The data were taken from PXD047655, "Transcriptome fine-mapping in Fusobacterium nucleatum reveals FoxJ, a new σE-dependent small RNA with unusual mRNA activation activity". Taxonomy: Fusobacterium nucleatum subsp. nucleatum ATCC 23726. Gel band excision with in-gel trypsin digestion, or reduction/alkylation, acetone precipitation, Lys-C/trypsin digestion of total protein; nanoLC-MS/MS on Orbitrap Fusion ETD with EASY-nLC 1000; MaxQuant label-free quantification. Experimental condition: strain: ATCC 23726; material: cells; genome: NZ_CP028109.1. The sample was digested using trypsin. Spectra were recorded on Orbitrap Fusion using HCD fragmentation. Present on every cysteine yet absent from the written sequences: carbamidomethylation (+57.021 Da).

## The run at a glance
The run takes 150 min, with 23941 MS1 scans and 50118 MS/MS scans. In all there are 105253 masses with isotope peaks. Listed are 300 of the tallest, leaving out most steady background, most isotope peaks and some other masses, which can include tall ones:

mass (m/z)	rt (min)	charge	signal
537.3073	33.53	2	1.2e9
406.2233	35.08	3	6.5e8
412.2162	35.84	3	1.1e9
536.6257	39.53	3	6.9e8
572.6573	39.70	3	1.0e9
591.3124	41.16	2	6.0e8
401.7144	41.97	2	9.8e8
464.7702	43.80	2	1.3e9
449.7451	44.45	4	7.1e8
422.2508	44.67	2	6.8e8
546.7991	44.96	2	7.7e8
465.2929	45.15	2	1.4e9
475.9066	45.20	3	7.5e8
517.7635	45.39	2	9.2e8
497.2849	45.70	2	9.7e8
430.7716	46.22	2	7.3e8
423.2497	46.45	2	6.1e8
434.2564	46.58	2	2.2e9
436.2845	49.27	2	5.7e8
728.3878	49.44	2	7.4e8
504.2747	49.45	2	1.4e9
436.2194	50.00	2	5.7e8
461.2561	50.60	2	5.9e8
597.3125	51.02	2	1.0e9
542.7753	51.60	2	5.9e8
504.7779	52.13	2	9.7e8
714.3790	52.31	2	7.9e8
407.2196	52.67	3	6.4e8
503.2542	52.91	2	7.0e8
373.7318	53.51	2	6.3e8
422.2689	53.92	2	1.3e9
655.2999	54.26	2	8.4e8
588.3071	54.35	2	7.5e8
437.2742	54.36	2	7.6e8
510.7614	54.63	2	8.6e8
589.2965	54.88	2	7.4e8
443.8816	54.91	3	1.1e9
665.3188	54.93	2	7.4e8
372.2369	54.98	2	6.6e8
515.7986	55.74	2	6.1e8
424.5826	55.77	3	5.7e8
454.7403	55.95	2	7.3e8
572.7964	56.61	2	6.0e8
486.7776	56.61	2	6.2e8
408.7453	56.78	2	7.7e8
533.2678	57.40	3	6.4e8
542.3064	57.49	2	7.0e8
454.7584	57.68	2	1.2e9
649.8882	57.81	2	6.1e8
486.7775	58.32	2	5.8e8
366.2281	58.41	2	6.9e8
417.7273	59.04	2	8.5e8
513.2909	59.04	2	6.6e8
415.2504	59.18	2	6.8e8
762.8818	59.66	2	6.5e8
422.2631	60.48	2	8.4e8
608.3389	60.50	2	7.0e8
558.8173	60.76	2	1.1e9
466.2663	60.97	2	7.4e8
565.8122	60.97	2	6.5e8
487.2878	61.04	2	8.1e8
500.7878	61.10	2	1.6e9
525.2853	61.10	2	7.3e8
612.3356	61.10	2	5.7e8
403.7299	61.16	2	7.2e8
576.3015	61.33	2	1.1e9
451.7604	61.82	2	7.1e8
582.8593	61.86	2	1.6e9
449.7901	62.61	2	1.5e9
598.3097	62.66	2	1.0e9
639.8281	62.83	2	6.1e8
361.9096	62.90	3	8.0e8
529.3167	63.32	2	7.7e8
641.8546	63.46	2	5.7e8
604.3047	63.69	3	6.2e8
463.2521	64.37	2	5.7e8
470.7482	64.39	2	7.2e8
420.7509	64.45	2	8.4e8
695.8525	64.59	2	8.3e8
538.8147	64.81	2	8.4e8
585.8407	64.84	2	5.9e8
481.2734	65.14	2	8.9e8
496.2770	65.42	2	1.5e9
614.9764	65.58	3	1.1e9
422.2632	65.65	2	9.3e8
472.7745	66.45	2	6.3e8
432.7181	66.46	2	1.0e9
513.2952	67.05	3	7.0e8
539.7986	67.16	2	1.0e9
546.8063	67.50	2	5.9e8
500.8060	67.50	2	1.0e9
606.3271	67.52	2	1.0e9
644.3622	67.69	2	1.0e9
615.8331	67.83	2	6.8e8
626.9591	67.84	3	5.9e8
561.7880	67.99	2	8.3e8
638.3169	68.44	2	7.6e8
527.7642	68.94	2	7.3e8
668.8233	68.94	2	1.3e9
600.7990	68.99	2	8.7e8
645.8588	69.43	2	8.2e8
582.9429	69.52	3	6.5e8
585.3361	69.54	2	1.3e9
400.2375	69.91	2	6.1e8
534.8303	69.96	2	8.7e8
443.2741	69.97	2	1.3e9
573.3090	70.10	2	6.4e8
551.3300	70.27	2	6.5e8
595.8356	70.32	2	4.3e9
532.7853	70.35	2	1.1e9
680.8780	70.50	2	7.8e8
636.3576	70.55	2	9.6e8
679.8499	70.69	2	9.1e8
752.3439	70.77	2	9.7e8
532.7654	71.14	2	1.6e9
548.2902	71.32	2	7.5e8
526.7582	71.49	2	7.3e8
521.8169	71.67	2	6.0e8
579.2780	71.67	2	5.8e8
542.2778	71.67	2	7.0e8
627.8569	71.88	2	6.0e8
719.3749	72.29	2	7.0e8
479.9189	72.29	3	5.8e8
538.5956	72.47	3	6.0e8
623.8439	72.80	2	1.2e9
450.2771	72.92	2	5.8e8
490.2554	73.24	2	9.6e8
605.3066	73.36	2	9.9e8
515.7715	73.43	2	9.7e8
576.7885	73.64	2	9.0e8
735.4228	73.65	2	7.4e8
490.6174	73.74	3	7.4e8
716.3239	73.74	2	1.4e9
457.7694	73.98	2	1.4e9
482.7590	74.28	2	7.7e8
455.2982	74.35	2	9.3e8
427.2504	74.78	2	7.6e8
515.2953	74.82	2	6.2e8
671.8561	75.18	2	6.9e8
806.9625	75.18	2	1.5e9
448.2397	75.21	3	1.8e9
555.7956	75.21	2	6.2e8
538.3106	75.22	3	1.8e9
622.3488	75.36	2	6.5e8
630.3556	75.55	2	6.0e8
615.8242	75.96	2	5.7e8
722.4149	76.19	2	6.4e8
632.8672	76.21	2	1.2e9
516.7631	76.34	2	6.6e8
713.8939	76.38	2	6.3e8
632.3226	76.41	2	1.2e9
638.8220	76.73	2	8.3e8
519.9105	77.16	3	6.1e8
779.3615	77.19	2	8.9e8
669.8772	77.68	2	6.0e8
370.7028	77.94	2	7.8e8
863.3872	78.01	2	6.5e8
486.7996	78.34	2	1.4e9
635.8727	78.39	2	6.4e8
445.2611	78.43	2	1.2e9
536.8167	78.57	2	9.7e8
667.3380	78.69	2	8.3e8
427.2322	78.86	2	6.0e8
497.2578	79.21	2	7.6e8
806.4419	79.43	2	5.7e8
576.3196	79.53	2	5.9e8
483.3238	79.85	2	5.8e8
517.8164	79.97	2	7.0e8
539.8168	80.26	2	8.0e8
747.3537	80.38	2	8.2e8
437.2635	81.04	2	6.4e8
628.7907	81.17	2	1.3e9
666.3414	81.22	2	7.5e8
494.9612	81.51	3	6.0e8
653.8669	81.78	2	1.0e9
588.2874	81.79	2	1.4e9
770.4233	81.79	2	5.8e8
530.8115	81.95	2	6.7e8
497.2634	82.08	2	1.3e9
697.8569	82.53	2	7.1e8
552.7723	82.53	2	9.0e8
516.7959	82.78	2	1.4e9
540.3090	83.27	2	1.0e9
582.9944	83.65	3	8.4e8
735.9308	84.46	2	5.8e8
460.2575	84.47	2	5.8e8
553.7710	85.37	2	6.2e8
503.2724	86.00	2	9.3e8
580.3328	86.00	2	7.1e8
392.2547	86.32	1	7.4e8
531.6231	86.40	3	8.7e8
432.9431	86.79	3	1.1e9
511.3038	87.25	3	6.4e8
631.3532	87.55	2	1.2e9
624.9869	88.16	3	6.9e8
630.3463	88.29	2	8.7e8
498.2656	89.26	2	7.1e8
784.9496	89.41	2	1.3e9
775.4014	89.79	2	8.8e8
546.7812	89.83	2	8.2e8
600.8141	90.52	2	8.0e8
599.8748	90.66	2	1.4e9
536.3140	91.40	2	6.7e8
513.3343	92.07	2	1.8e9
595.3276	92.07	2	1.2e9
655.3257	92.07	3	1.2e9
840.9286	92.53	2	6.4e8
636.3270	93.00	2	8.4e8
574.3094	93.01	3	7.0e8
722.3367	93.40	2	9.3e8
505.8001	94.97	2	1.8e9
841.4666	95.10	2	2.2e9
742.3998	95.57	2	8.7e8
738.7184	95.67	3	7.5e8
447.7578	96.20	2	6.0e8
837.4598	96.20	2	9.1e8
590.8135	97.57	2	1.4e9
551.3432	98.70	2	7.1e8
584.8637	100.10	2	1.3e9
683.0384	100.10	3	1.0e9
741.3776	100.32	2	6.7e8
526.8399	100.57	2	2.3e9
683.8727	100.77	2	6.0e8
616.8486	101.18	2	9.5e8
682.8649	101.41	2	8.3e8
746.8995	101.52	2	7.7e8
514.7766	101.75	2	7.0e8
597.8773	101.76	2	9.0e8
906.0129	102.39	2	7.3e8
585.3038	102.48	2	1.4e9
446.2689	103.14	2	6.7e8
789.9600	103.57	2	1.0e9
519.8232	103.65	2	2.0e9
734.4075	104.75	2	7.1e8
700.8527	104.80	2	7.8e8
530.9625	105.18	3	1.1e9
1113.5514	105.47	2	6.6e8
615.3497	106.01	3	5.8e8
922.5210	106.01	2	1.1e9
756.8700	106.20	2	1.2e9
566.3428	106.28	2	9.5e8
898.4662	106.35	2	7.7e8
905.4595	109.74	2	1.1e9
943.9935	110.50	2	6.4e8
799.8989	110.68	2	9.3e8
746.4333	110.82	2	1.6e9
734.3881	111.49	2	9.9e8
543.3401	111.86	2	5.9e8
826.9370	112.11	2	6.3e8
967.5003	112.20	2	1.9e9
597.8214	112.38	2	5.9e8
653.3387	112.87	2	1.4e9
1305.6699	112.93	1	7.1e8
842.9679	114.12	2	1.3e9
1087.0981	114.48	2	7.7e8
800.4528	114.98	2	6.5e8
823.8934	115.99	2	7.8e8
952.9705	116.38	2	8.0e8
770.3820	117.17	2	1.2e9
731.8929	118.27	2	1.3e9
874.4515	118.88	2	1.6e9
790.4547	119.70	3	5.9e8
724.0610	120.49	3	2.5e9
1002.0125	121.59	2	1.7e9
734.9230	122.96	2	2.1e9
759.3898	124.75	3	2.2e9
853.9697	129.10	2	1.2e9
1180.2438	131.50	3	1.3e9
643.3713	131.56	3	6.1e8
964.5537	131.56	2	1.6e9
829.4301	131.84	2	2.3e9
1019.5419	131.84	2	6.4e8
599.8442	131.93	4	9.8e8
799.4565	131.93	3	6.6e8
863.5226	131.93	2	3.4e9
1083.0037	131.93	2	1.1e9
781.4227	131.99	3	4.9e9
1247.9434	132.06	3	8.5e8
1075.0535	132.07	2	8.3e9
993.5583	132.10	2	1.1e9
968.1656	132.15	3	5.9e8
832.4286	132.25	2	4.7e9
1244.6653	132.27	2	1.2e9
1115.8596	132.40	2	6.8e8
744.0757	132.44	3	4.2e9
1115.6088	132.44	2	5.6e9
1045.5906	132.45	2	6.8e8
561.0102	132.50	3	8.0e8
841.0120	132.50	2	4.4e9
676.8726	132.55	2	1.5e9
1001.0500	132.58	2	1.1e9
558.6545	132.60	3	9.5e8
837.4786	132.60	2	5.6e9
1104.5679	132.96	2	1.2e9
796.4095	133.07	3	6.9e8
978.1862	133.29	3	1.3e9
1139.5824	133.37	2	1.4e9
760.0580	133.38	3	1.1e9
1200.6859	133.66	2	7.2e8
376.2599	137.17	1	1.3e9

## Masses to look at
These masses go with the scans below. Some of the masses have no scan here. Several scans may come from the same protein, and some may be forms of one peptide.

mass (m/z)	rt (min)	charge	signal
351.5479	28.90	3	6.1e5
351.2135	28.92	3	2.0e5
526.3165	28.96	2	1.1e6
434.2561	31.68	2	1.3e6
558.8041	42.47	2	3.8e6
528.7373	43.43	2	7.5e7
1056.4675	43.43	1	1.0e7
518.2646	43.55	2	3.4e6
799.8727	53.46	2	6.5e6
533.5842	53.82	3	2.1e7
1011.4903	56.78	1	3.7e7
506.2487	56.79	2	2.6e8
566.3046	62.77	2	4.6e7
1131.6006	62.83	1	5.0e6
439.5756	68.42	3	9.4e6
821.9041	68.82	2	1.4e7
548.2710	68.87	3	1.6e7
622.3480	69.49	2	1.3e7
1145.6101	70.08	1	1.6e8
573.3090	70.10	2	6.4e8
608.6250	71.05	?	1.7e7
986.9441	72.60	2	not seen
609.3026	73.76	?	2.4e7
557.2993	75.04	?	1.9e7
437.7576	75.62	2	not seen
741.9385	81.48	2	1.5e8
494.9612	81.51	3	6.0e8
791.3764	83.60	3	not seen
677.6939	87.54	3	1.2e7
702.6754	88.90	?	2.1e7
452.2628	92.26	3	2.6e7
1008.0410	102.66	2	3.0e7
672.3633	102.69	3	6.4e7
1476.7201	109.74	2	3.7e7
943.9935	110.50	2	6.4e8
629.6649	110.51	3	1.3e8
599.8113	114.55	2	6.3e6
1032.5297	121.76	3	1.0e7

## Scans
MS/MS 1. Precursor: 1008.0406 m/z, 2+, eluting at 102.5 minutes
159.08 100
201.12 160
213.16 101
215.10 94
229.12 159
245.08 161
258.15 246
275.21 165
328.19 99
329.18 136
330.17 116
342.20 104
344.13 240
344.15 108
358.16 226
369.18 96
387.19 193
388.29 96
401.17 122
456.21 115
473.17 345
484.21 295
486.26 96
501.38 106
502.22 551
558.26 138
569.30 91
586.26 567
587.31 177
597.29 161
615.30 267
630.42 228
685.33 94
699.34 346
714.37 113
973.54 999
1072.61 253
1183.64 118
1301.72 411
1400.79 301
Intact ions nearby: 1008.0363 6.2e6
Annotated peaks: [(973.54, "y8"), (586.26, "int PMDEL"), (502.22, "b5"), (1301.72, "y11"), (699.34, "int PMDELI"), (473.17, "int PMDE"), (1400.79, "y12"), (484.21, "b5-H2O"), (615.30, "b6"), (1072.61, "y9"), (258.15, "b3"), (344.13, "int PMD"), (630.42, "y5"), (358.16, "int EDI"), (387.19, "b4"), (587.31, "a6"), (275.21, "y2"), (245.08, "int ED"), (597.29, "b6-H2O"), (201.12, "int VT"), (229.12, "int VE"), (329.18, "int VTQ"), (401.17, "int GVED"), (1183.64, "y10-NH3"), (714.37, "b7"), (344.15, "int VED"), (501.38, "y4"), (213.16, "int IV"), (159.08, "b2"), (328.19, "int DIV"), (369.18, "b4-H2O"), (388.29, "y3")]
Top candidate: TGVEDIVTQVPMDELIKK, very high, 99%
Protein: 4-phosphoerythronate dehydrogenase (pdxB, D5RE86)

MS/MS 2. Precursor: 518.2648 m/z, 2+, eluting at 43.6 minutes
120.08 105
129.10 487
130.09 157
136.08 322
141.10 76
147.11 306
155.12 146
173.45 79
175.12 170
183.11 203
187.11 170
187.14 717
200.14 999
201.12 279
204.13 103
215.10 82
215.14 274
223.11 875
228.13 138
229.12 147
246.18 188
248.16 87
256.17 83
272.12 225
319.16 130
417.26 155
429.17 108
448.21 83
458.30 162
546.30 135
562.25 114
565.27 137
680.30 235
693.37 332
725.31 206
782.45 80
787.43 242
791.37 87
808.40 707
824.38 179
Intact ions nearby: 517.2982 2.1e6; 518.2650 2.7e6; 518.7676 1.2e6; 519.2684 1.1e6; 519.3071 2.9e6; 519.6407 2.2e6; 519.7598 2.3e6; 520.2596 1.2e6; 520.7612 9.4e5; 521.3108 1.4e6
Annotated peaks: [(200.14, "a2"), (808.40, "y6"), (129.10, "y1-H2O"), (693.37, "y5"), (147.11, "y1"), (130.09, "y1-NH3"), (417.26, "y3"), (228.13, "b2"), (546.30, "y4"), (120.08, "immonium F"), (791.37, "y6-NH3")]
Top candidate: NIDFENRK, very high, 99%
Protein: Ribosome maturation factor RimM (rimM, Q8RGK8)

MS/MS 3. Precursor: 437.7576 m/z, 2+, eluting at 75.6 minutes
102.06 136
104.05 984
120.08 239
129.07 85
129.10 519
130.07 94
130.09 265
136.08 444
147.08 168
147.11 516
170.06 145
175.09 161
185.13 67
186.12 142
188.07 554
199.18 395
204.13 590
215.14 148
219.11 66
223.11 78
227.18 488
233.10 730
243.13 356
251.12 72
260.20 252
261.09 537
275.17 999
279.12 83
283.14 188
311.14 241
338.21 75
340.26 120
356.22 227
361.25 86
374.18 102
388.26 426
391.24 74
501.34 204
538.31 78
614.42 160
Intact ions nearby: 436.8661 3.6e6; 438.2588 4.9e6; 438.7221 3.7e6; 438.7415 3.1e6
Annotated peaks: [(275.17, "y3"), (104.05, "immonium M"), (233.10, "a2"), (204.13, "y2"), (261.09, "b2"), (129.10, "y1-H2O"), (147.11, "y1"), (227.18, "int LL"), (388.26, "y4"), (199.18, "int LL-CO"), (243.13, "int EL"), (130.09, "y1-NH3"), (356.22, "int ELL"), (501.34, "y5"), (614.42, "y6"), (215.14, "int EL-CO"), (186.12, "y2-H2O"), (102.06, "immonium E"), (340.26, "int LLI"), (374.18, "b3"), (129.07, "int AG"), (338.21, "int ELL-H2O"), (185.13, "int IA")]
Top candidate: MELLIAGK, very high, 99%
Protein: Ribosome maturation factor RimM (rimM, Q8RGK8)

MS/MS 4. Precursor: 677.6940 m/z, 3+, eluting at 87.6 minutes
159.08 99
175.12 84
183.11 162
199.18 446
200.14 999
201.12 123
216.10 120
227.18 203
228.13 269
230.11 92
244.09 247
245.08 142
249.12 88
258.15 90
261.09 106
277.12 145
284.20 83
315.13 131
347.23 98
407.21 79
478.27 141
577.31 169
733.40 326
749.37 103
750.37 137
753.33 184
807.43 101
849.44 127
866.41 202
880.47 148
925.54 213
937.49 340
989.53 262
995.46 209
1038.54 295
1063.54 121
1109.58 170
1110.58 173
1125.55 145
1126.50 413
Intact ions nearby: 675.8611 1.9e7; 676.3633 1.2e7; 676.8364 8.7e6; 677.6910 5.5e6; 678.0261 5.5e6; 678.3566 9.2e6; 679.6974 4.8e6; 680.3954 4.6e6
Against scan 1, the neutral mass is about 15.99 Da heavier. The peaks in common include scan 1's b2 and b3. Shifted by that mass: that scan's y8 to 989.53.
Annotated peaks: [(989.53, "y8"), (925.54, "y8-CH4SO"), (159.08, "b2"), (258.15, "b3")]
Top candidate: TGVEDIVTQVPM[Oxidation]DELIKK, low, 60%
Protein: 4-phosphoerythronate dehydrogenase (pdxB, D5RE86), if the peptide is right

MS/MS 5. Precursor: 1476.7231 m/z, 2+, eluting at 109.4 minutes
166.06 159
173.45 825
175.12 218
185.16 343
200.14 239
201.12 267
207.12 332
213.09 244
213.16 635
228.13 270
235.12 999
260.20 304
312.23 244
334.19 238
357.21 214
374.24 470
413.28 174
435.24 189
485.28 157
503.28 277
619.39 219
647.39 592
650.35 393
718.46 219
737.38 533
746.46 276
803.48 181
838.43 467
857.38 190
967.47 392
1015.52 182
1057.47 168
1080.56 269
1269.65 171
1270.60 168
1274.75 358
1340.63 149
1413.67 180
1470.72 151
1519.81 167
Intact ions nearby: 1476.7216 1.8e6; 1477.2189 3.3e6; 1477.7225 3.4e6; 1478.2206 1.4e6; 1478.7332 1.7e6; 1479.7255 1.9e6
Annotated peaks: [(235.12, "int PH"), (213.16, "b2"), (647.39, "b6"), (737.38, "y6"), (374.24, "y3"), (838.43, "y7"), (650.35, "y5"), (967.47, "y8"), (185.16, "a2"), (207.12, "int PH-CO"), (260.20, "y2"), (503.28, "y4"), (746.46, "b7"), (228.13, "int NL"), (1080.56, "y9"), (201.12, "int VT"), (312.23, "b3"), (200.14, "int NL-CO"), (334.19, "int PHV"), (718.46, "a7"), (619.39, "a6"), (357.21, "y3-NH3"), (435.24, "int VTPH"), (803.48, "b8"), (413.28, "b4"), (1269.65, "b12")]
Top candidate: VLVTPHVGSYTDEAASNMIETSFENLK, very high, 99%
Protein: 4-phosphoerythronate dehydrogenase (pdxB, D5RE86)

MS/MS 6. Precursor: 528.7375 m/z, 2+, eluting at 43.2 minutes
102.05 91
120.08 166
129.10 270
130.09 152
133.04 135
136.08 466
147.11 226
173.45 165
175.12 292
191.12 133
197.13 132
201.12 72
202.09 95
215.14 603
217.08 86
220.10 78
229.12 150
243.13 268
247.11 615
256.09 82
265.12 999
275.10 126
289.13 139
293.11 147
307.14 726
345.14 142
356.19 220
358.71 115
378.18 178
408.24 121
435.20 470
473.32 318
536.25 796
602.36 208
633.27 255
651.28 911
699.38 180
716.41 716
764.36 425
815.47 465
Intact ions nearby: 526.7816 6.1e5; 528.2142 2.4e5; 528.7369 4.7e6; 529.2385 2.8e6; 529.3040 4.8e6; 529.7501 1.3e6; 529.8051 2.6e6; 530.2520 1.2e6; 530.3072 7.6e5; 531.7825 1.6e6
Annotated peaks: [(265.12, "a2"), (651.28, "y6"), (536.25, "y5"), (307.14, "y2"), (435.20, "y4"), (136.08, "immonium Y"), (764.36, "y7"), (129.10, "y1-H2O"), (633.27, "y6-H2O"), (147.11, "y1"), (378.18, "y3"), (130.09, "y1-NH3"), (229.12, "int LD"), (293.11, "b2"), (345.14, "int DTGA"), (289.13, "y2-H2O"), (133.04, "immonium C(cam)"), (275.10, "b2-H2O"), (102.05, "a1"), (217.08, "int DT"), (201.12, "int LD-CO")]
Top candidate: EYLDTGACK, very high, 99%
Protein: 4-phosphoerythronate dehydrogenase (pdxB, D5RE86)
Probable co-eluting peptide: ELVNEGLKR [z=2] - y1 175.12, b2 243.13, y4 473.32, y5 602.36, y6 716.41, y7 815.47

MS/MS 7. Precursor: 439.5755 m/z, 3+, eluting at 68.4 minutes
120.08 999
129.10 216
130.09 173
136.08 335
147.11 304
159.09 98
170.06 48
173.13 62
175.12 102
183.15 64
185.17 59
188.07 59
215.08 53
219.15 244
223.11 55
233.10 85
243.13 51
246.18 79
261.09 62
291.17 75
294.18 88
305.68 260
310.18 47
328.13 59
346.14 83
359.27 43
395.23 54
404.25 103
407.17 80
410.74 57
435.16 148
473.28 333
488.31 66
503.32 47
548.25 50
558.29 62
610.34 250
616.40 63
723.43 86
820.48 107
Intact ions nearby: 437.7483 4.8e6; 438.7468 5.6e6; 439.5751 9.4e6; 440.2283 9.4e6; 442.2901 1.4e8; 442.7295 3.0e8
Annotated peaks: none
Top candidate: no confident match

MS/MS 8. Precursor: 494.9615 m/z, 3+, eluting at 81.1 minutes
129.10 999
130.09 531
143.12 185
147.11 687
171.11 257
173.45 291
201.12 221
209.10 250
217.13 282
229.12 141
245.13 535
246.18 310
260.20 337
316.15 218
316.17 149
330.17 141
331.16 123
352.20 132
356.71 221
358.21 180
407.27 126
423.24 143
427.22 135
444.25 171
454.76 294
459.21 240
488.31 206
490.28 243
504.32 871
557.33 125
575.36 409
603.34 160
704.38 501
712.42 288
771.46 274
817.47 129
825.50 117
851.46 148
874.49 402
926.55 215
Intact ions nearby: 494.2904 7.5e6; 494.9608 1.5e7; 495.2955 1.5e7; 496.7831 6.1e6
Annotated peaks: [(129.10, "y1-H2O"), (504.32, "y4"), (147.11, "y1"), (245.13, "int PF"), (130.09, "y1-NH3"), (575.36, "y5"), (260.20, "y2"), (454.76, "b8++"), (712.42, "y6"), (217.13, "int PF-CO"), (771.46, "b7"), (209.10, "int HA"), (490.28, "b9++"), (201.12, "int DI-CO"), (356.71, "y6++"), (316.15, "int SDI"), (926.55, "y8"), (358.21, "int PFI"), (444.25, "b4"), (603.34, "b11-H2O++"), (316.17, "int APF"), (423.24, "int TLHA"), (229.12, "int DI"), (427.22, "b4-NH3"), (352.20, "int TLH"), (407.27, "y3"), (557.33, "b5"), (331.16, "b3"), (825.50, "y7")]
Top candidate: KSDIITLHAPFIK, very high, 99%
Protein: 4-phosphoerythronate dehydrogenase (pdxB, D5RE86)
Probable co-eluting peptide: LGITDLEVK [z=2] - b2 171.11, y2 246.18, y4 488.31, y6 704.38, y7 817.47, y8 874.49

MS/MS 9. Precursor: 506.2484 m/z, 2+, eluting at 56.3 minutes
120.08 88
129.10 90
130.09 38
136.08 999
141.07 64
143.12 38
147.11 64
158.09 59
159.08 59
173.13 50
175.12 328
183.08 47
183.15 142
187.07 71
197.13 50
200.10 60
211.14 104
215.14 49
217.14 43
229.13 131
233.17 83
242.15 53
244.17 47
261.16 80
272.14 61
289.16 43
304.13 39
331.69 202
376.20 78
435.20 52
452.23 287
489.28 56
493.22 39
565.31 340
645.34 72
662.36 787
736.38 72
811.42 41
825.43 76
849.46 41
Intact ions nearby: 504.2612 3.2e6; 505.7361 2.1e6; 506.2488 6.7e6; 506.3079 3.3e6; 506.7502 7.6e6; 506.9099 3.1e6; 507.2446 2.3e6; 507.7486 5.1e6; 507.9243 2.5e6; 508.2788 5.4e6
Annotated peaks: [(136.08, "immonium Y"), (662.36, "y5"), (565.31, "y4"), (175.12, "y1"), (452.23, "y3"), (331.69, "y5++"), (183.15, "int PL-CO"), (211.14, "int PL"), (825.43, "y6"), (645.34, "y5-NH3"), (187.07, "b2"), (272.14, "y2-NH3"), (159.08, "a2"), (158.09, "y1-NH3"), (435.20, "y3-NH3"), (289.16, "y2")]
Top candidate: ADYPLYNR, very high, 99%
Protein: 4-phosphoerythronate dehydrogenase (pdxB, D5RE86)

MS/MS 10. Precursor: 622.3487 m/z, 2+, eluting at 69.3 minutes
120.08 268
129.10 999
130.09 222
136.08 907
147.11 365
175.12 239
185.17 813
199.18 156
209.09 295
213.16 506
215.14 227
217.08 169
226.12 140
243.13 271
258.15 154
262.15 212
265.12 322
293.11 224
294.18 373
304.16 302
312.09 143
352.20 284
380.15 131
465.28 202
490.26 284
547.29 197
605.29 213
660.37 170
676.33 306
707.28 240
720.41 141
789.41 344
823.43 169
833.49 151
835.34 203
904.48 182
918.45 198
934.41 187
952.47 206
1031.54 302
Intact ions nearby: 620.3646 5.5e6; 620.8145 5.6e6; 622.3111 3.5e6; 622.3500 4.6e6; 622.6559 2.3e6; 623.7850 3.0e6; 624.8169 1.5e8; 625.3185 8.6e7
Annotated peaks: [(129.10, "y1-H2O"), (185.17, "a2"), (213.16, "b2"), (147.11, "y1"), (789.41, "y7"), (676.33, "y6"), (1031.54, "y9"), (490.26, "y4"), (130.09, "y1-NH3"), (605.29, "y5"), (918.45, "y8"), (258.15, "y2-NH3")]
Top candidate: VILELADSQQK, very high, 99%
Protein: Ribosome maturation factor RimM (rimM, Q8RGK8)
Probable co-eluting peptide: ITHLPTGIVVQCQDER [z=3] - y1 175.12, b2 215.14, y2 304.16, b3 352.20, b4 465.28, y5 707.28, b7 720.41, b8 833.49, y6 835.34, y7 934.41

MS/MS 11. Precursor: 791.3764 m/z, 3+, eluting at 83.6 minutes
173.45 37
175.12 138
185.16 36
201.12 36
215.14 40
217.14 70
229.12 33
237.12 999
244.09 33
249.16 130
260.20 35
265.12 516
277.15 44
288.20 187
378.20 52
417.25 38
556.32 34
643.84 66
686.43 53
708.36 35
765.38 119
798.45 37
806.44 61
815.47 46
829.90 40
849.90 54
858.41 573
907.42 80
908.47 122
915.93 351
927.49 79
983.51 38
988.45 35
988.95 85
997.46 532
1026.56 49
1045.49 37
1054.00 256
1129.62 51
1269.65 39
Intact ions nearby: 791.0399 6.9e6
Annotated peaks: [(237.12, "a2"), (858.41, "y14++"), (997.46, "y16++"), (265.12, "b2"), (915.93, "y15++"), (1054.00, "y17++"), (288.20, "y2"), (175.12, "y1"), (249.16, "int YI-CO"), (765.38, "y12++"), (988.95, "y16-NH3++"), (907.42, "y15-NH3++"), (927.49, "y7-NH3"), (643.84, "y10++"), (849.90, "y14-NH3++"), (686.43, "y5"), (378.20, "b3"), (1026.56, "y8-NH3"), (815.47, "y6"), (277.15, "int YI"), (829.90, "y13++"), (1269.65, "y10-NH3"), (417.25, "y3"), (798.45, "y6-NH3"), (1045.49, "y17-NH3++"), (201.12, "int EV-CO"), (988.45, "y16-H2O++"), (708.36, "y11++"), (556.32, "y4-NH3"), (229.12, "int EV"), (244.09, "int EN")]
Top candidate: TYIYDGENENEVEEIRELR at M+1, very high, 99%
Protein: GDYXXLXY protein (HMPREF0397_1251, D5RDG6)

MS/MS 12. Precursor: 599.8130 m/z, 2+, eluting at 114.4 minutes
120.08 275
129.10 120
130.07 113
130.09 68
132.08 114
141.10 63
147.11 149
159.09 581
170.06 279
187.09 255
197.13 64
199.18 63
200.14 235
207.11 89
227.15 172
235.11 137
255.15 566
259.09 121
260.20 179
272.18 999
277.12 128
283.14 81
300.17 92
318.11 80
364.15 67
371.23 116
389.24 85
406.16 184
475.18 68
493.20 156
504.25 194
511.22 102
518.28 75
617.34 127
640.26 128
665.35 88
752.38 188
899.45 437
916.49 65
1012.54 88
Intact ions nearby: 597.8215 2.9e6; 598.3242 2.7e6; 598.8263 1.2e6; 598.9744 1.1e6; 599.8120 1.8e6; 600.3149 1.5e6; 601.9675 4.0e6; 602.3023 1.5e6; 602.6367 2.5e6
Annotated peaks: [(272.18, "a2"), (159.09, "immonium W"), (899.45, "y7"), (120.08, "immonium F"), (752.38, "y6"), (406.16, "int FEE"), (260.20, "y2"), (493.20, "int SFEE"), (147.11, "y1"), (235.11, "int FS"), (277.12, "int FE"), (259.09, "int EE"), (129.10, "y1-H2O"), (371.23, "y3-H2O"), (511.22, "int FSFE"), (300.17, "b2"), (207.11, "int FS-CO"), (1012.54, "y8"), (665.35, "y5"), (389.24, "y3"), (518.28, "y4"), (130.09, "y1-NH3"), (364.15, "int SFE")]
Top candidate: WIFSFEEIK, very high, 99%
Protein: Ribosome maturation factor RimM (rimM, Q8RGK8)

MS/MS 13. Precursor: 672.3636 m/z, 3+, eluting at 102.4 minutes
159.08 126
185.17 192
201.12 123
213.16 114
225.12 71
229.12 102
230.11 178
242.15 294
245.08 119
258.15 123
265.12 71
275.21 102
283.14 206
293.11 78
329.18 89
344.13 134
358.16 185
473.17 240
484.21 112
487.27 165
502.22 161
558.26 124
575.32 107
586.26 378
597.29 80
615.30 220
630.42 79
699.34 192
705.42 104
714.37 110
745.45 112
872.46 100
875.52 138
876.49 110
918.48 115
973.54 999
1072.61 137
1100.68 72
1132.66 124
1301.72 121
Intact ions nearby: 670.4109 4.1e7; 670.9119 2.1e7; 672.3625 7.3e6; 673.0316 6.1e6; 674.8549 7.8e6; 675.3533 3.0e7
The same neutral mass as scan 1, at another charge and at about the same time. The peaks in common include scan 1's b5, b6, b7, y2, y5, y8, y9 and y11.
Annotated peaks: [(973.54, "y8"), (586.26, "int PMDEL"), (473.17, "int PMDE"), (615.30, "b6"), (185.17, "int IV-CO"), (699.34, "int PMDELI"), (358.16, "int EDI"), (230.11, "int TQ"), (487.27, "y8++"), (502.22, "b5"), (1072.61, "y9"), (344.13, "int PMD"), (159.08, "b2"), (258.15, "b3"), (201.12, "int VT"), (1301.72, "y11"), (245.08, "int ED"), (213.16, "int IV"), (484.21, "b5-H2O"), (745.45, "y6"), (876.49, "y7"), (714.37, "b7"), (275.21, "y2"), (229.12, "int VE"), (329.18, "int VTQ"), (597.29, "b6-H2O"), (630.42, "y5")]
Top candidate: TGVEDIVTQVPMDELIKK, very high, 99%
Protein: 4-phosphoerythronate dehydrogenase (pdxB, D5RE86)

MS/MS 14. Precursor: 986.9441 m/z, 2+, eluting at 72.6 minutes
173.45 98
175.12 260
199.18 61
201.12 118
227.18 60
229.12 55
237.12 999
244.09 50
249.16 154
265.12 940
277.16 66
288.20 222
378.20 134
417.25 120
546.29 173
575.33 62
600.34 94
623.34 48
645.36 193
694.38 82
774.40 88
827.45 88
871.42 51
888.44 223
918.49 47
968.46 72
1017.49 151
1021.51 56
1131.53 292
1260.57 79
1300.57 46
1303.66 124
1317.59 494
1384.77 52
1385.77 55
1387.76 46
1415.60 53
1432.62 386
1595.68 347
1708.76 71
Annotated peaks: [(237.12, "a2"), (265.12, "b2"), (1317.59, "y11"), (1432.62, "y12"), (1595.68, "y13"), (1131.53, "y9"), (175.12, "y1"), (888.44, "y7"), (288.20, "y2"), (645.36, "y5"), (546.29, "y4"), (249.16, "int YI-CO"), (1017.49, "y8"), (378.20, "b3"), (417.25, "y3"), (201.12, "int EV-CO"), (774.40, "y6"), (1260.57, "y10"), (1708.76, "y14"), (277.16, "int YI"), (229.12, "int EV"), (1415.60, "y12-NH3"), (871.42, "y7-NH3"), (244.09, "int EN"), (1300.57, "y11-NH3")]
Top candidate: TYIYDGENENEVEEIR, very high, 99%
Protein: GDYXXLXY protein (HMPREF0397_1251, D5RDG6)

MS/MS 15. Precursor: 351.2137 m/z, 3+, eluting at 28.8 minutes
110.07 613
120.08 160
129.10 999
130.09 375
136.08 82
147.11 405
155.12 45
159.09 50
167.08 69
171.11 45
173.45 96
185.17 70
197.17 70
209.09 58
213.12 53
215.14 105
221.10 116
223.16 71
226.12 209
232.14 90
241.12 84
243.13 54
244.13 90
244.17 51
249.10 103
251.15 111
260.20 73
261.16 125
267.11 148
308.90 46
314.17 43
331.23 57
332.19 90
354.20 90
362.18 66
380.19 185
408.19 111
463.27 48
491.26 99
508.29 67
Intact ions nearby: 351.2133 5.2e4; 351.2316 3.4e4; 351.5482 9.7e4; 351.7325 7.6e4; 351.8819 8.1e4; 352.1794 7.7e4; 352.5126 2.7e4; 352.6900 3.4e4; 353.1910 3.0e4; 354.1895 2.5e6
Annotated peaks: [(129.10, "y1-H2O"), (110.07, "immonium H"), (147.11, "y1"), (130.09, "y1-NH3"), (380.19, "int IEH"), (261.16, "y2"), (491.26, "b4-NH3"), (332.19, "y3"), (244.13, "y2-NH3"), (354.20, "b3-NH3"), (508.29, "b4"), (362.18, "int IEH-H2O")]
Top candidate: KIEHLVANK, very high, 99%
Protein: Ribosome maturation factor RimM (rimM, Q8RGK8)

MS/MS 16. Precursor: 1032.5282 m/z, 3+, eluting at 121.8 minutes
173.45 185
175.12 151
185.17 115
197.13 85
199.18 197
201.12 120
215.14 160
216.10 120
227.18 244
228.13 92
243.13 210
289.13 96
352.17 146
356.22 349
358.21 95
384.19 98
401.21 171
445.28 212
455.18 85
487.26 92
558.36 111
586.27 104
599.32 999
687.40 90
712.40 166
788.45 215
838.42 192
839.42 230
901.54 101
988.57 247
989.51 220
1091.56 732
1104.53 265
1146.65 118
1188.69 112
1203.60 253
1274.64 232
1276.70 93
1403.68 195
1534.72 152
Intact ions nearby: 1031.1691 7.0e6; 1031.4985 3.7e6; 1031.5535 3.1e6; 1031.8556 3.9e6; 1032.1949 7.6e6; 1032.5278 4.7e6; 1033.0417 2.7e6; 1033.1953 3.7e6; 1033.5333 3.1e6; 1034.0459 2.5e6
Annotated peaks: none
Top candidate: unassigned

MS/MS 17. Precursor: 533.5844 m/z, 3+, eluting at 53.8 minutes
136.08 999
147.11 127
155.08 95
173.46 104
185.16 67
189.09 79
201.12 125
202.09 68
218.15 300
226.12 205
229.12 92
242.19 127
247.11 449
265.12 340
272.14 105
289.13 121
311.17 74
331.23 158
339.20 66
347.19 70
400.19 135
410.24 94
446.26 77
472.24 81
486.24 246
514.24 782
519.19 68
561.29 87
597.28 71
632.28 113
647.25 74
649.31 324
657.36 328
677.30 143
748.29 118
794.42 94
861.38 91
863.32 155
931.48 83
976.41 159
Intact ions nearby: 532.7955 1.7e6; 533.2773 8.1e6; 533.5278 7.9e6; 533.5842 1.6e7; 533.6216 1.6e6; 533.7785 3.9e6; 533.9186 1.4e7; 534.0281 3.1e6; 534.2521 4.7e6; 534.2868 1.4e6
Annotated peaks: [(136.08, "immonium Y"), (265.12, "a2"), (218.15, "y2"), (331.23, "y3"), (201.12, "y2-NH3"), (561.29, "y5"), (472.24, "int KN[Deamidated]DI"), (446.26, "y4"), (597.28, "y11++"), (519.19, "int CKN[Deamidated]D")]
Top candidate: EYLDTGACKN[Deamidated]DIKA, high, 90%
Protein: 4-phosphoerythronate dehydrogenase (pdxB, D5RE86)

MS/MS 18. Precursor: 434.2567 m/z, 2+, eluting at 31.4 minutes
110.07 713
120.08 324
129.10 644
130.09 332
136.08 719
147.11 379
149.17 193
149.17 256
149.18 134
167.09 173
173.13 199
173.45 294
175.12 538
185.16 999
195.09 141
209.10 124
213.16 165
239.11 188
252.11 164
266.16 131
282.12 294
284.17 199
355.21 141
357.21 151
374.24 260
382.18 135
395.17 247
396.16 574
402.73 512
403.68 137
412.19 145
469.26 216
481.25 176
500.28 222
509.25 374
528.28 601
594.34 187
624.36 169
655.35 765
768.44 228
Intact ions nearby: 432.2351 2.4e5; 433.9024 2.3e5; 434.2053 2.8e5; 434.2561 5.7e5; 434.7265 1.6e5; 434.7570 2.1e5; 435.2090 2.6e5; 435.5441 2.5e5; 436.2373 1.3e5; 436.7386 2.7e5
Annotated peaks: [(185.16, "a2"), (655.35, "y6"), (110.07, "immonium H"), (129.10, "y1-H2O"), (396.16, "int GSHN"), (147.11, "y1"), (130.09, "y1-NH3"), (282.12, "int GSH"), (374.24, "y3"), (768.44, "y7"), (213.16, "b2"), (357.21, "b4")]
Top candidate: VLGSHNLK, very high, 99%
Protein: Ribosome maturation factor RimM (rimM, Q8RGK8)

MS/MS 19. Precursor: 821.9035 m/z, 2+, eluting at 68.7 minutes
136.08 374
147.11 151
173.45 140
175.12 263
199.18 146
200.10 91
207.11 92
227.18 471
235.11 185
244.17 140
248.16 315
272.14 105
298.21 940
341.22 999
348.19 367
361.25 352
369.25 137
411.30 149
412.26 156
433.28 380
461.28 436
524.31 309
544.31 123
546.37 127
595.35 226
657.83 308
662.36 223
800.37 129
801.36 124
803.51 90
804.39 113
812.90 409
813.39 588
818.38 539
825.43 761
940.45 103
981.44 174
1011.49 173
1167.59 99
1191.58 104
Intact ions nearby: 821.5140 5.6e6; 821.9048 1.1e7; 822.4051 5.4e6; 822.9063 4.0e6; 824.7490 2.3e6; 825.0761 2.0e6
Against scan 9, this peptide measures about 631.31 Da heavier. Shared peaks include that scan's y1, y5 and y6. Moved by the same mass: that scan's b2 to 818.38 (b7 here).
Annotated peaks: [(825.43, "y6"), (813.39, "precursor-NH3++"), (818.38, "b7"), (812.90, "precursor-H2O++"), (136.08, "immonium Y"), (657.83, "y10++"), (175.12, "y1"), (662.36, "y5"), (981.44, "b8"), (1011.49, "y8"), (800.37, "b7-H2O"), (801.36, "b7-NH3"), (272.14, "y2-NH3"), (1191.58, "b10"), (940.45, "y7"), (1167.59, "y9"), (200.10, "b2")]
Top candidate: QAEFRADYPLYNR, very high, 99%
Protein: 4-phosphoerythronate dehydrogenase (pdxB, D5RE86)

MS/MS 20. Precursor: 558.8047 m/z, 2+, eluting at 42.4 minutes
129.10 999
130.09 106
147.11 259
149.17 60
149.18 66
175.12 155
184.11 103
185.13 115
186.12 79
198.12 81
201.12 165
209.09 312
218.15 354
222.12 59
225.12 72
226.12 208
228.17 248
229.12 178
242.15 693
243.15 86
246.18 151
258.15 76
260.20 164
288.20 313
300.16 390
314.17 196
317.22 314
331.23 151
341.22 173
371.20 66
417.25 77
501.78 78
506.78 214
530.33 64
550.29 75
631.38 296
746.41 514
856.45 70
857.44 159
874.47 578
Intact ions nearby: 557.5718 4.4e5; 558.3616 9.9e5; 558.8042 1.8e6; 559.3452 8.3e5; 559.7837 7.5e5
Annotated peaks: [(874.47, "y7"), (746.41, "y6"), (288.20, "y2"), (631.38, "y5"), (226.12, "b2-NH3"), (857.44, "y7-NH3"), (175.12, "y1"), (243.15, "b2"), (501.78, "y8++"), (417.25, "y3"), (550.29, "precursor-NH3++"), (856.45, "y7-H2O"), (371.20, "b3"), (530.33, "y4")]
Top candidate: NKQDTIEIR, very high, 99%
Protein: Ribosome maturation factor RimM (rimM, Q8RGK8)

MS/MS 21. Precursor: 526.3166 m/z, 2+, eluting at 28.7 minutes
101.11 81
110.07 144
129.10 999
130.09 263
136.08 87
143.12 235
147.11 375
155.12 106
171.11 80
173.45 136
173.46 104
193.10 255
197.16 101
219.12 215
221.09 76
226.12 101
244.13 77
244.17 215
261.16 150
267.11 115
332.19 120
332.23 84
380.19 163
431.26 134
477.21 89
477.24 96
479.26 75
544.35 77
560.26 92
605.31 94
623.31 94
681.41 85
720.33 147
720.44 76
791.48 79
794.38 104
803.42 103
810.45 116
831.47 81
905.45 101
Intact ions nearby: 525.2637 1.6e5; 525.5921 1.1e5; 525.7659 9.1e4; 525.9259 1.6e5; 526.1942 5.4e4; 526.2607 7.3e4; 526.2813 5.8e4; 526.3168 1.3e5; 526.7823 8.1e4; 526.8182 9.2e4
Same neutral mass as scan 15, at another charge and at about the same time. Recurring here: scan 15's y1, y2 and y3.
Annotated peaks: [(129.10, "y1-H2O"), (147.11, "y1"), (130.09, "y1-NH3"), (380.19, "int IEH"), (261.16, "y2"), (110.07, "immonium H"), (431.26, "y4"), (332.19, "y3"), (810.45, "y7"), (681.41, "y6"), (101.11, "a1"), (791.48, "b7"), (544.35, "y5"), (244.13, "y2-NH3"), (720.44, "b6"), (479.26, "int EHLV")]
Top candidate: KIEHLVANK, very high, 99%
Protein: Ribosome maturation factor RimM (rimM, Q8RGK8)

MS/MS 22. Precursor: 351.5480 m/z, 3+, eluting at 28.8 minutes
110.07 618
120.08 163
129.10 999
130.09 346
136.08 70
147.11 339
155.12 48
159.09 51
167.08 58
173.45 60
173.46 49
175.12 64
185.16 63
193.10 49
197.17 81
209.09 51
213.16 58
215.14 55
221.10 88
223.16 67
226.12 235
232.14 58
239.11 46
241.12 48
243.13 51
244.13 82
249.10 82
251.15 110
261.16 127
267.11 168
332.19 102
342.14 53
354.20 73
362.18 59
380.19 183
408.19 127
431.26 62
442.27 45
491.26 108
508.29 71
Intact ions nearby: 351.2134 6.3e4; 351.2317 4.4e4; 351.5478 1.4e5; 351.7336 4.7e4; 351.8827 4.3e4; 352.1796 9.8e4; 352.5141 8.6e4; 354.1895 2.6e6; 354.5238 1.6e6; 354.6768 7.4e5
Annotated peaks: [(129.10, "y1-H2O"), (110.07, "immonium H"), (130.09, "y1-NH3"), (147.11, "y1"), (380.19, "int IEH"), (261.16, "y2"), (491.26, "b4-NH3"), (332.19, "y3"), (244.13, "y2-NH3"), (354.20, "b3-NH3"), (508.29, "b4"), (431.26, "y4"), (362.18, "int IEH-H2O")]
Top candidate: KIEHLVANK at M+1, very high, 99%
Protein: Ribosome maturation factor RimM (rimM, Q8RGK8)

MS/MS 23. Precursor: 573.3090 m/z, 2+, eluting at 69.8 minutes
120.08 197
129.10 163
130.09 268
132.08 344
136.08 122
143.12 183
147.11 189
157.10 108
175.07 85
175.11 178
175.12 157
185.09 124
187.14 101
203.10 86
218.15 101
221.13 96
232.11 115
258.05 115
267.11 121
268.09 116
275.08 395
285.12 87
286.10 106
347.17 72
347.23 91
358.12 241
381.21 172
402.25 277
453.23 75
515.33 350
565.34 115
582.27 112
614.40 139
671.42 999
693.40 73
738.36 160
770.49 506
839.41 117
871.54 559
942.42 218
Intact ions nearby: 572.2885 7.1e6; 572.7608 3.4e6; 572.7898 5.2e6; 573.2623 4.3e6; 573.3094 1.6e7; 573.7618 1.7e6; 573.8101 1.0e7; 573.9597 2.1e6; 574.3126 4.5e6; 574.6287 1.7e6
Annotated peaks: [(671.42, "y7"), (871.54, "y9"), (770.49, "y8"), (275.08, "b2"), (515.33, "y5"), (402.25, "y4"), (358.12, "b3-H2O"), (129.10, "int VG-CO"), (175.12, "y1"), (614.40, "y6"), (258.05, "b2-NH3"), (157.10, "int VG")]
Top candidate: NCTVGVIGLGR, very high, 99%
Protein: 4-phosphoerythronate dehydrogenase (pdxB, D5RE86)

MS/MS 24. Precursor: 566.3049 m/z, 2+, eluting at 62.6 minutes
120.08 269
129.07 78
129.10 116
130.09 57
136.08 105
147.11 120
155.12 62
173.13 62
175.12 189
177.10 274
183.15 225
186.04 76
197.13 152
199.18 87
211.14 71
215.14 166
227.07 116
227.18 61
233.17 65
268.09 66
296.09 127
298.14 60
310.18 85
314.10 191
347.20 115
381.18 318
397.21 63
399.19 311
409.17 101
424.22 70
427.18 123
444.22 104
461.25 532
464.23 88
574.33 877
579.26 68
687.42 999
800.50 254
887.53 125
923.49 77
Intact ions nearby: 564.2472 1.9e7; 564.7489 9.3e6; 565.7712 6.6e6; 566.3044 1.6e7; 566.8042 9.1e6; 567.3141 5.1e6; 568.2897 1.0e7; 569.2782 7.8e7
Annotated peaks: [(687.42, "y6"), (574.33, "y5"), (461.25, "y4"), (800.50, "y7"), (314.10, "b3-H2O"), (175.12, "y1"), (887.53, "y8"), (427.18, "b4-H2O"), (227.07, "b2-H2O"), (347.20, "y3"), (444.22, "y4-NH3"), (199.18, "int IL-CO"), (227.18, "int IL")]
Top candidate: EN[Deamidated]SILINTAR, very high, 98%
Protein: 4-phosphoerythronate dehydrogenase (pdxB, D5RE86)

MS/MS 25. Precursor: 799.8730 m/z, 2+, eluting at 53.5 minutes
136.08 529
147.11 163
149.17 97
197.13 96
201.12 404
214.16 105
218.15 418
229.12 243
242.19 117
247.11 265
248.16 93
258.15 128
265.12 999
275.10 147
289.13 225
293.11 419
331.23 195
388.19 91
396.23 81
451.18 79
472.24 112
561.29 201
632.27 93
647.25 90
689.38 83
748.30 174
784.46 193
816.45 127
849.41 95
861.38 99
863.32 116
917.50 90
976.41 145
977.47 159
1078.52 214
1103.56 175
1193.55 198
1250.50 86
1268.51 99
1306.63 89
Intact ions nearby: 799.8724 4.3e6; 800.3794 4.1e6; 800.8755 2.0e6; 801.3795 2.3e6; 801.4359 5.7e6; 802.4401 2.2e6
The same neutral mass as scan 17, in a different charge state and at about the same time. The peaks in common include scan 17's y2, y3 and y5.
Annotated peaks: [(265.12, "a2"), (136.08, "immonium Y"), (293.11, "b2"), (218.15, "y2"), (201.12, "y2-NH3"), (229.12, "int LD"), (289.13, "int CK"), (1078.52, "y10"), (561.29, "y5"), (1193.55, "y11"), (331.23, "y3"), (977.47, "y9"), (275.10, "b2-H2O"), (242.19, "int IK"), (472.24, "int KN[Deamidated]DI"), (1268.51, "b11"), (849.41, "y7"), (388.19, "b3-H2O"), (1306.63, "y12"), (1250.50, "b11-H2O"), (689.38, "y6")]
Top candidate: EYLDTGACKN[Deamidated]DIKA, high, 95%
Protein: 4-phosphoerythronate dehydrogenase (pdxB, D5RE86)

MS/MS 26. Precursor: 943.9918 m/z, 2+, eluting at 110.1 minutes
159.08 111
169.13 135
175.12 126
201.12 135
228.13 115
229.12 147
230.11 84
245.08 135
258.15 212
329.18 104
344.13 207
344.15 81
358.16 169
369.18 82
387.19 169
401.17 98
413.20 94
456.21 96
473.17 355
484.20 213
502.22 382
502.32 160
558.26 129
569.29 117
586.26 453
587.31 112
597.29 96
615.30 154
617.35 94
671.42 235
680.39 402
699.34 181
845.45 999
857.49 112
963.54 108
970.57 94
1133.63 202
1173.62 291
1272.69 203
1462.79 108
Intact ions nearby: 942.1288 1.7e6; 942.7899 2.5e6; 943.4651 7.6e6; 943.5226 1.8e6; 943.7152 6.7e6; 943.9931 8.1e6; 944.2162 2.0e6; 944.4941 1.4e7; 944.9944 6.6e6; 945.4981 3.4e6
Compared with scan 1, this peptide measures about 128.10 Da lighter. Shared peaks include that scan's b2, b3, b4, b5 and b6. Shifted by that mass: that scan's y5 to 502.32 (y4 here), y8 to 845.45 (y7 here), y11 to 1173.62 (y10 here), y12 to 1272.69 (y11 here).
Annotated peaks: [(845.45, "y7"), (586.26, "int PMDEL"), (502.22, "b5"), (473.17, "int PMDE"), (1173.62, "y10"), (484.20, "b5-H2O"), (258.15, "b3"), (344.13, "int PMD"), (1272.69, "y11"), (699.34, "int PMDELI"), (387.19, "b4"), (358.16, "int EDI"), (502.32, "y4"), (615.30, "b6"), (229.12, "int VE"), (201.12, "int VT"), (245.08, "int ED"), (228.13, "int QV"), (587.31, "a6"), (159.08, "b2"), (329.18, "int VTQ"), (401.17, "int GVED"), (597.29, "b6-H2O"), (617.35, "y5"), (230.11, "int TQ"), (369.18, "b4-H2O"), (344.15, "int VED")]
Top candidate: TGVEDIVTQVPMDELIK, very high, 99%
Protein: 4-phosphoerythronate dehydrogenase (pdxB, D5RE86)

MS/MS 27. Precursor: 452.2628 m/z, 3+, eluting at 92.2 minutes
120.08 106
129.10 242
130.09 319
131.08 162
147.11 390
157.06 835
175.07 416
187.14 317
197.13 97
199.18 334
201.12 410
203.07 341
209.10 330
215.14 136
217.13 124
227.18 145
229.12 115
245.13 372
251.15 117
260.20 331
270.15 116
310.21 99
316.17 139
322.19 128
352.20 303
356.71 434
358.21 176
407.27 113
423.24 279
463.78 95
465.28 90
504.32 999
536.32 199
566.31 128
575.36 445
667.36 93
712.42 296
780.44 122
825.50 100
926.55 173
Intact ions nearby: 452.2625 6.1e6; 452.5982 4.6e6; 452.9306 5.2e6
Relative to scan 8, the neutral mass is about 128.10 Da lighter. Recurring here: that scan's y2, y3, y4, y5, y6, y6++, y7 and y8. Moved by the same mass: that scan's b3 to 203.07 (b2 here).
Annotated peaks: [(504.32, "y4"), (575.36, "y5"), (356.71, "y6++"), (175.07, "a2"), (201.12, "int DI-CO"), (147.11, "y1"), (245.13, "int PF"), (203.07, "b2"), (199.18, "int II-CO"), (260.20, "y2"), (209.10, "int HA"), (130.09, "y1-NH3"), (187.14, "int IT-CO"), (352.20, "int TLH"), (712.42, "y6"), (423.24, "int TLHA"), (129.10, "y1-H2O"), (358.21, "int PFI"), (926.55, "y8"), (227.18, "int II"), (316.17, "int APF"), (215.14, "int IT"), (322.19, "int LHA"), (217.13, "int PF-CO"), (251.15, "int LH"), (229.12, "int DI"), (407.27, "y3"), (120.08, "immonium F"), (825.50, "y7"), (197.13, "int IT-H2O"), (463.78, "y8++"), (465.28, "int ITLH")]
Top candidate: SDIITLHAPFIK, very high, 99%
Protein: 4-phosphoerythronate dehydrogenase (pdxB, D5RE86)

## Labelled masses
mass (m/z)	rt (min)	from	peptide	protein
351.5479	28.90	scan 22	KIEHLVANK at M+1	rimM
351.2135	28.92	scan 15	KIEHLVANK	rimM
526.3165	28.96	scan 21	KIEHLVANK	rimM
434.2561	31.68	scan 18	VLGSHNLK	rimM
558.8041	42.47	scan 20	NKQDTIEIR	rimM
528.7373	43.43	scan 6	EYLDTGACK	pdxB
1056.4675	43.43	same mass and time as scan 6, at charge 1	EYLDTGACK	pdxB
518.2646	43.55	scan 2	NIDFENRK	rimM
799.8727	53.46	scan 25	EYLDTGACKN[Deamidated]DIKA	pdxB
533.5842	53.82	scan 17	EYLDTGACKN[Deamidated]DIKA	pdxB
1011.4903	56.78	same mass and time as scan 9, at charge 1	ADYPLYNR	pdxB
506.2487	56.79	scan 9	ADYPLYNR	pdxB
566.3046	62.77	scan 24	EN[Deamidated]SILINTAR	pdxB
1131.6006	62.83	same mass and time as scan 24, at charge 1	EN[Deamidated]SILINTAR	pdxB
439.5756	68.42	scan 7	unassigned	-
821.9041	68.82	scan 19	QAEFRADYPLYNR	pdxB
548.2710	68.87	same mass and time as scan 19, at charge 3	QAEFRADYPLYNR	pdxB
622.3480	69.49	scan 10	VILELADSQQK	rimM
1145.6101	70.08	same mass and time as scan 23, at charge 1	NCTVGVIGLGR	pdxB
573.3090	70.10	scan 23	NCTVGVIGLGR	pdxB
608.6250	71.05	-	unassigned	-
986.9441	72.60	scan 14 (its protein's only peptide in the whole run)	TYIYDGENENEVEEIR	GDYXXLXY protein (D5RDG6) (rests on one peptide)
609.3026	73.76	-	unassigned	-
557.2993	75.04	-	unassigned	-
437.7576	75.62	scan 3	MELLIAGK	rimM
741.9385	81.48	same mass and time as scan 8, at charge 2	KSDIITLHAPFIK	pdxB
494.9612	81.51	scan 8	KSDIITLHAPFIK	pdxB
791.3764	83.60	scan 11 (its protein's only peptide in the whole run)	TYIYDGENENEVEEIRELR at M+1	GDYXXLXY protein (D5RDG6) (rests on one peptide)
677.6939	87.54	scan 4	TGVEDIVTQVPM[Oxidation]DELIKK (uncertain)	pdxB, if the peptide is right
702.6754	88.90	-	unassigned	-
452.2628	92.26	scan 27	SDIITLHAPFIK	pdxB
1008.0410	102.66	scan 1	TGVEDIVTQVPMDELIKK	pdxB
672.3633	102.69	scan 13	TGVEDIVTQVPMDELIKK	pdxB
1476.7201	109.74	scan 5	VLVTPHVGSYTDEAASNMIETSFENLK	pdxB
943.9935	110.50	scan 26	TGVEDIVTQVPMDELIK	pdxB
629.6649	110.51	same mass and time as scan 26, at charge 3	TGVEDIVTQVPMDELIK	pdxB
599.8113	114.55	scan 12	WIFSFEEIK	rimM
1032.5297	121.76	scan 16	unassigned	-

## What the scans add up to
- Scans 1, 5, 6, 8, 9, 13, 17, 19, 23, 24, 25, 26 and 27: 11 peptides of 4-phosphoerythronate dehydrogenase (pdxB, D5RE86). These scans cover residues 148-158, 183-212, 228-237, 278-290 and 298-338 of its 338 residues. Scan 4 may belong here too.
- Scans 2, 3, 10, 12, 15, 18, 20, 21 and 22: 7 peptides of Ribosome maturation factor RimM (rimM, Q8RGK8). These scans cover residues 1-16, 36-46, 52-78 and 150-157 of its 173 residues.
- Scans 11 and 14: 2 peptides of GDYXXLXY protein (HMPREF0397_1251, D5RDG6). These scans cover residues 75-93 of its 186 residues.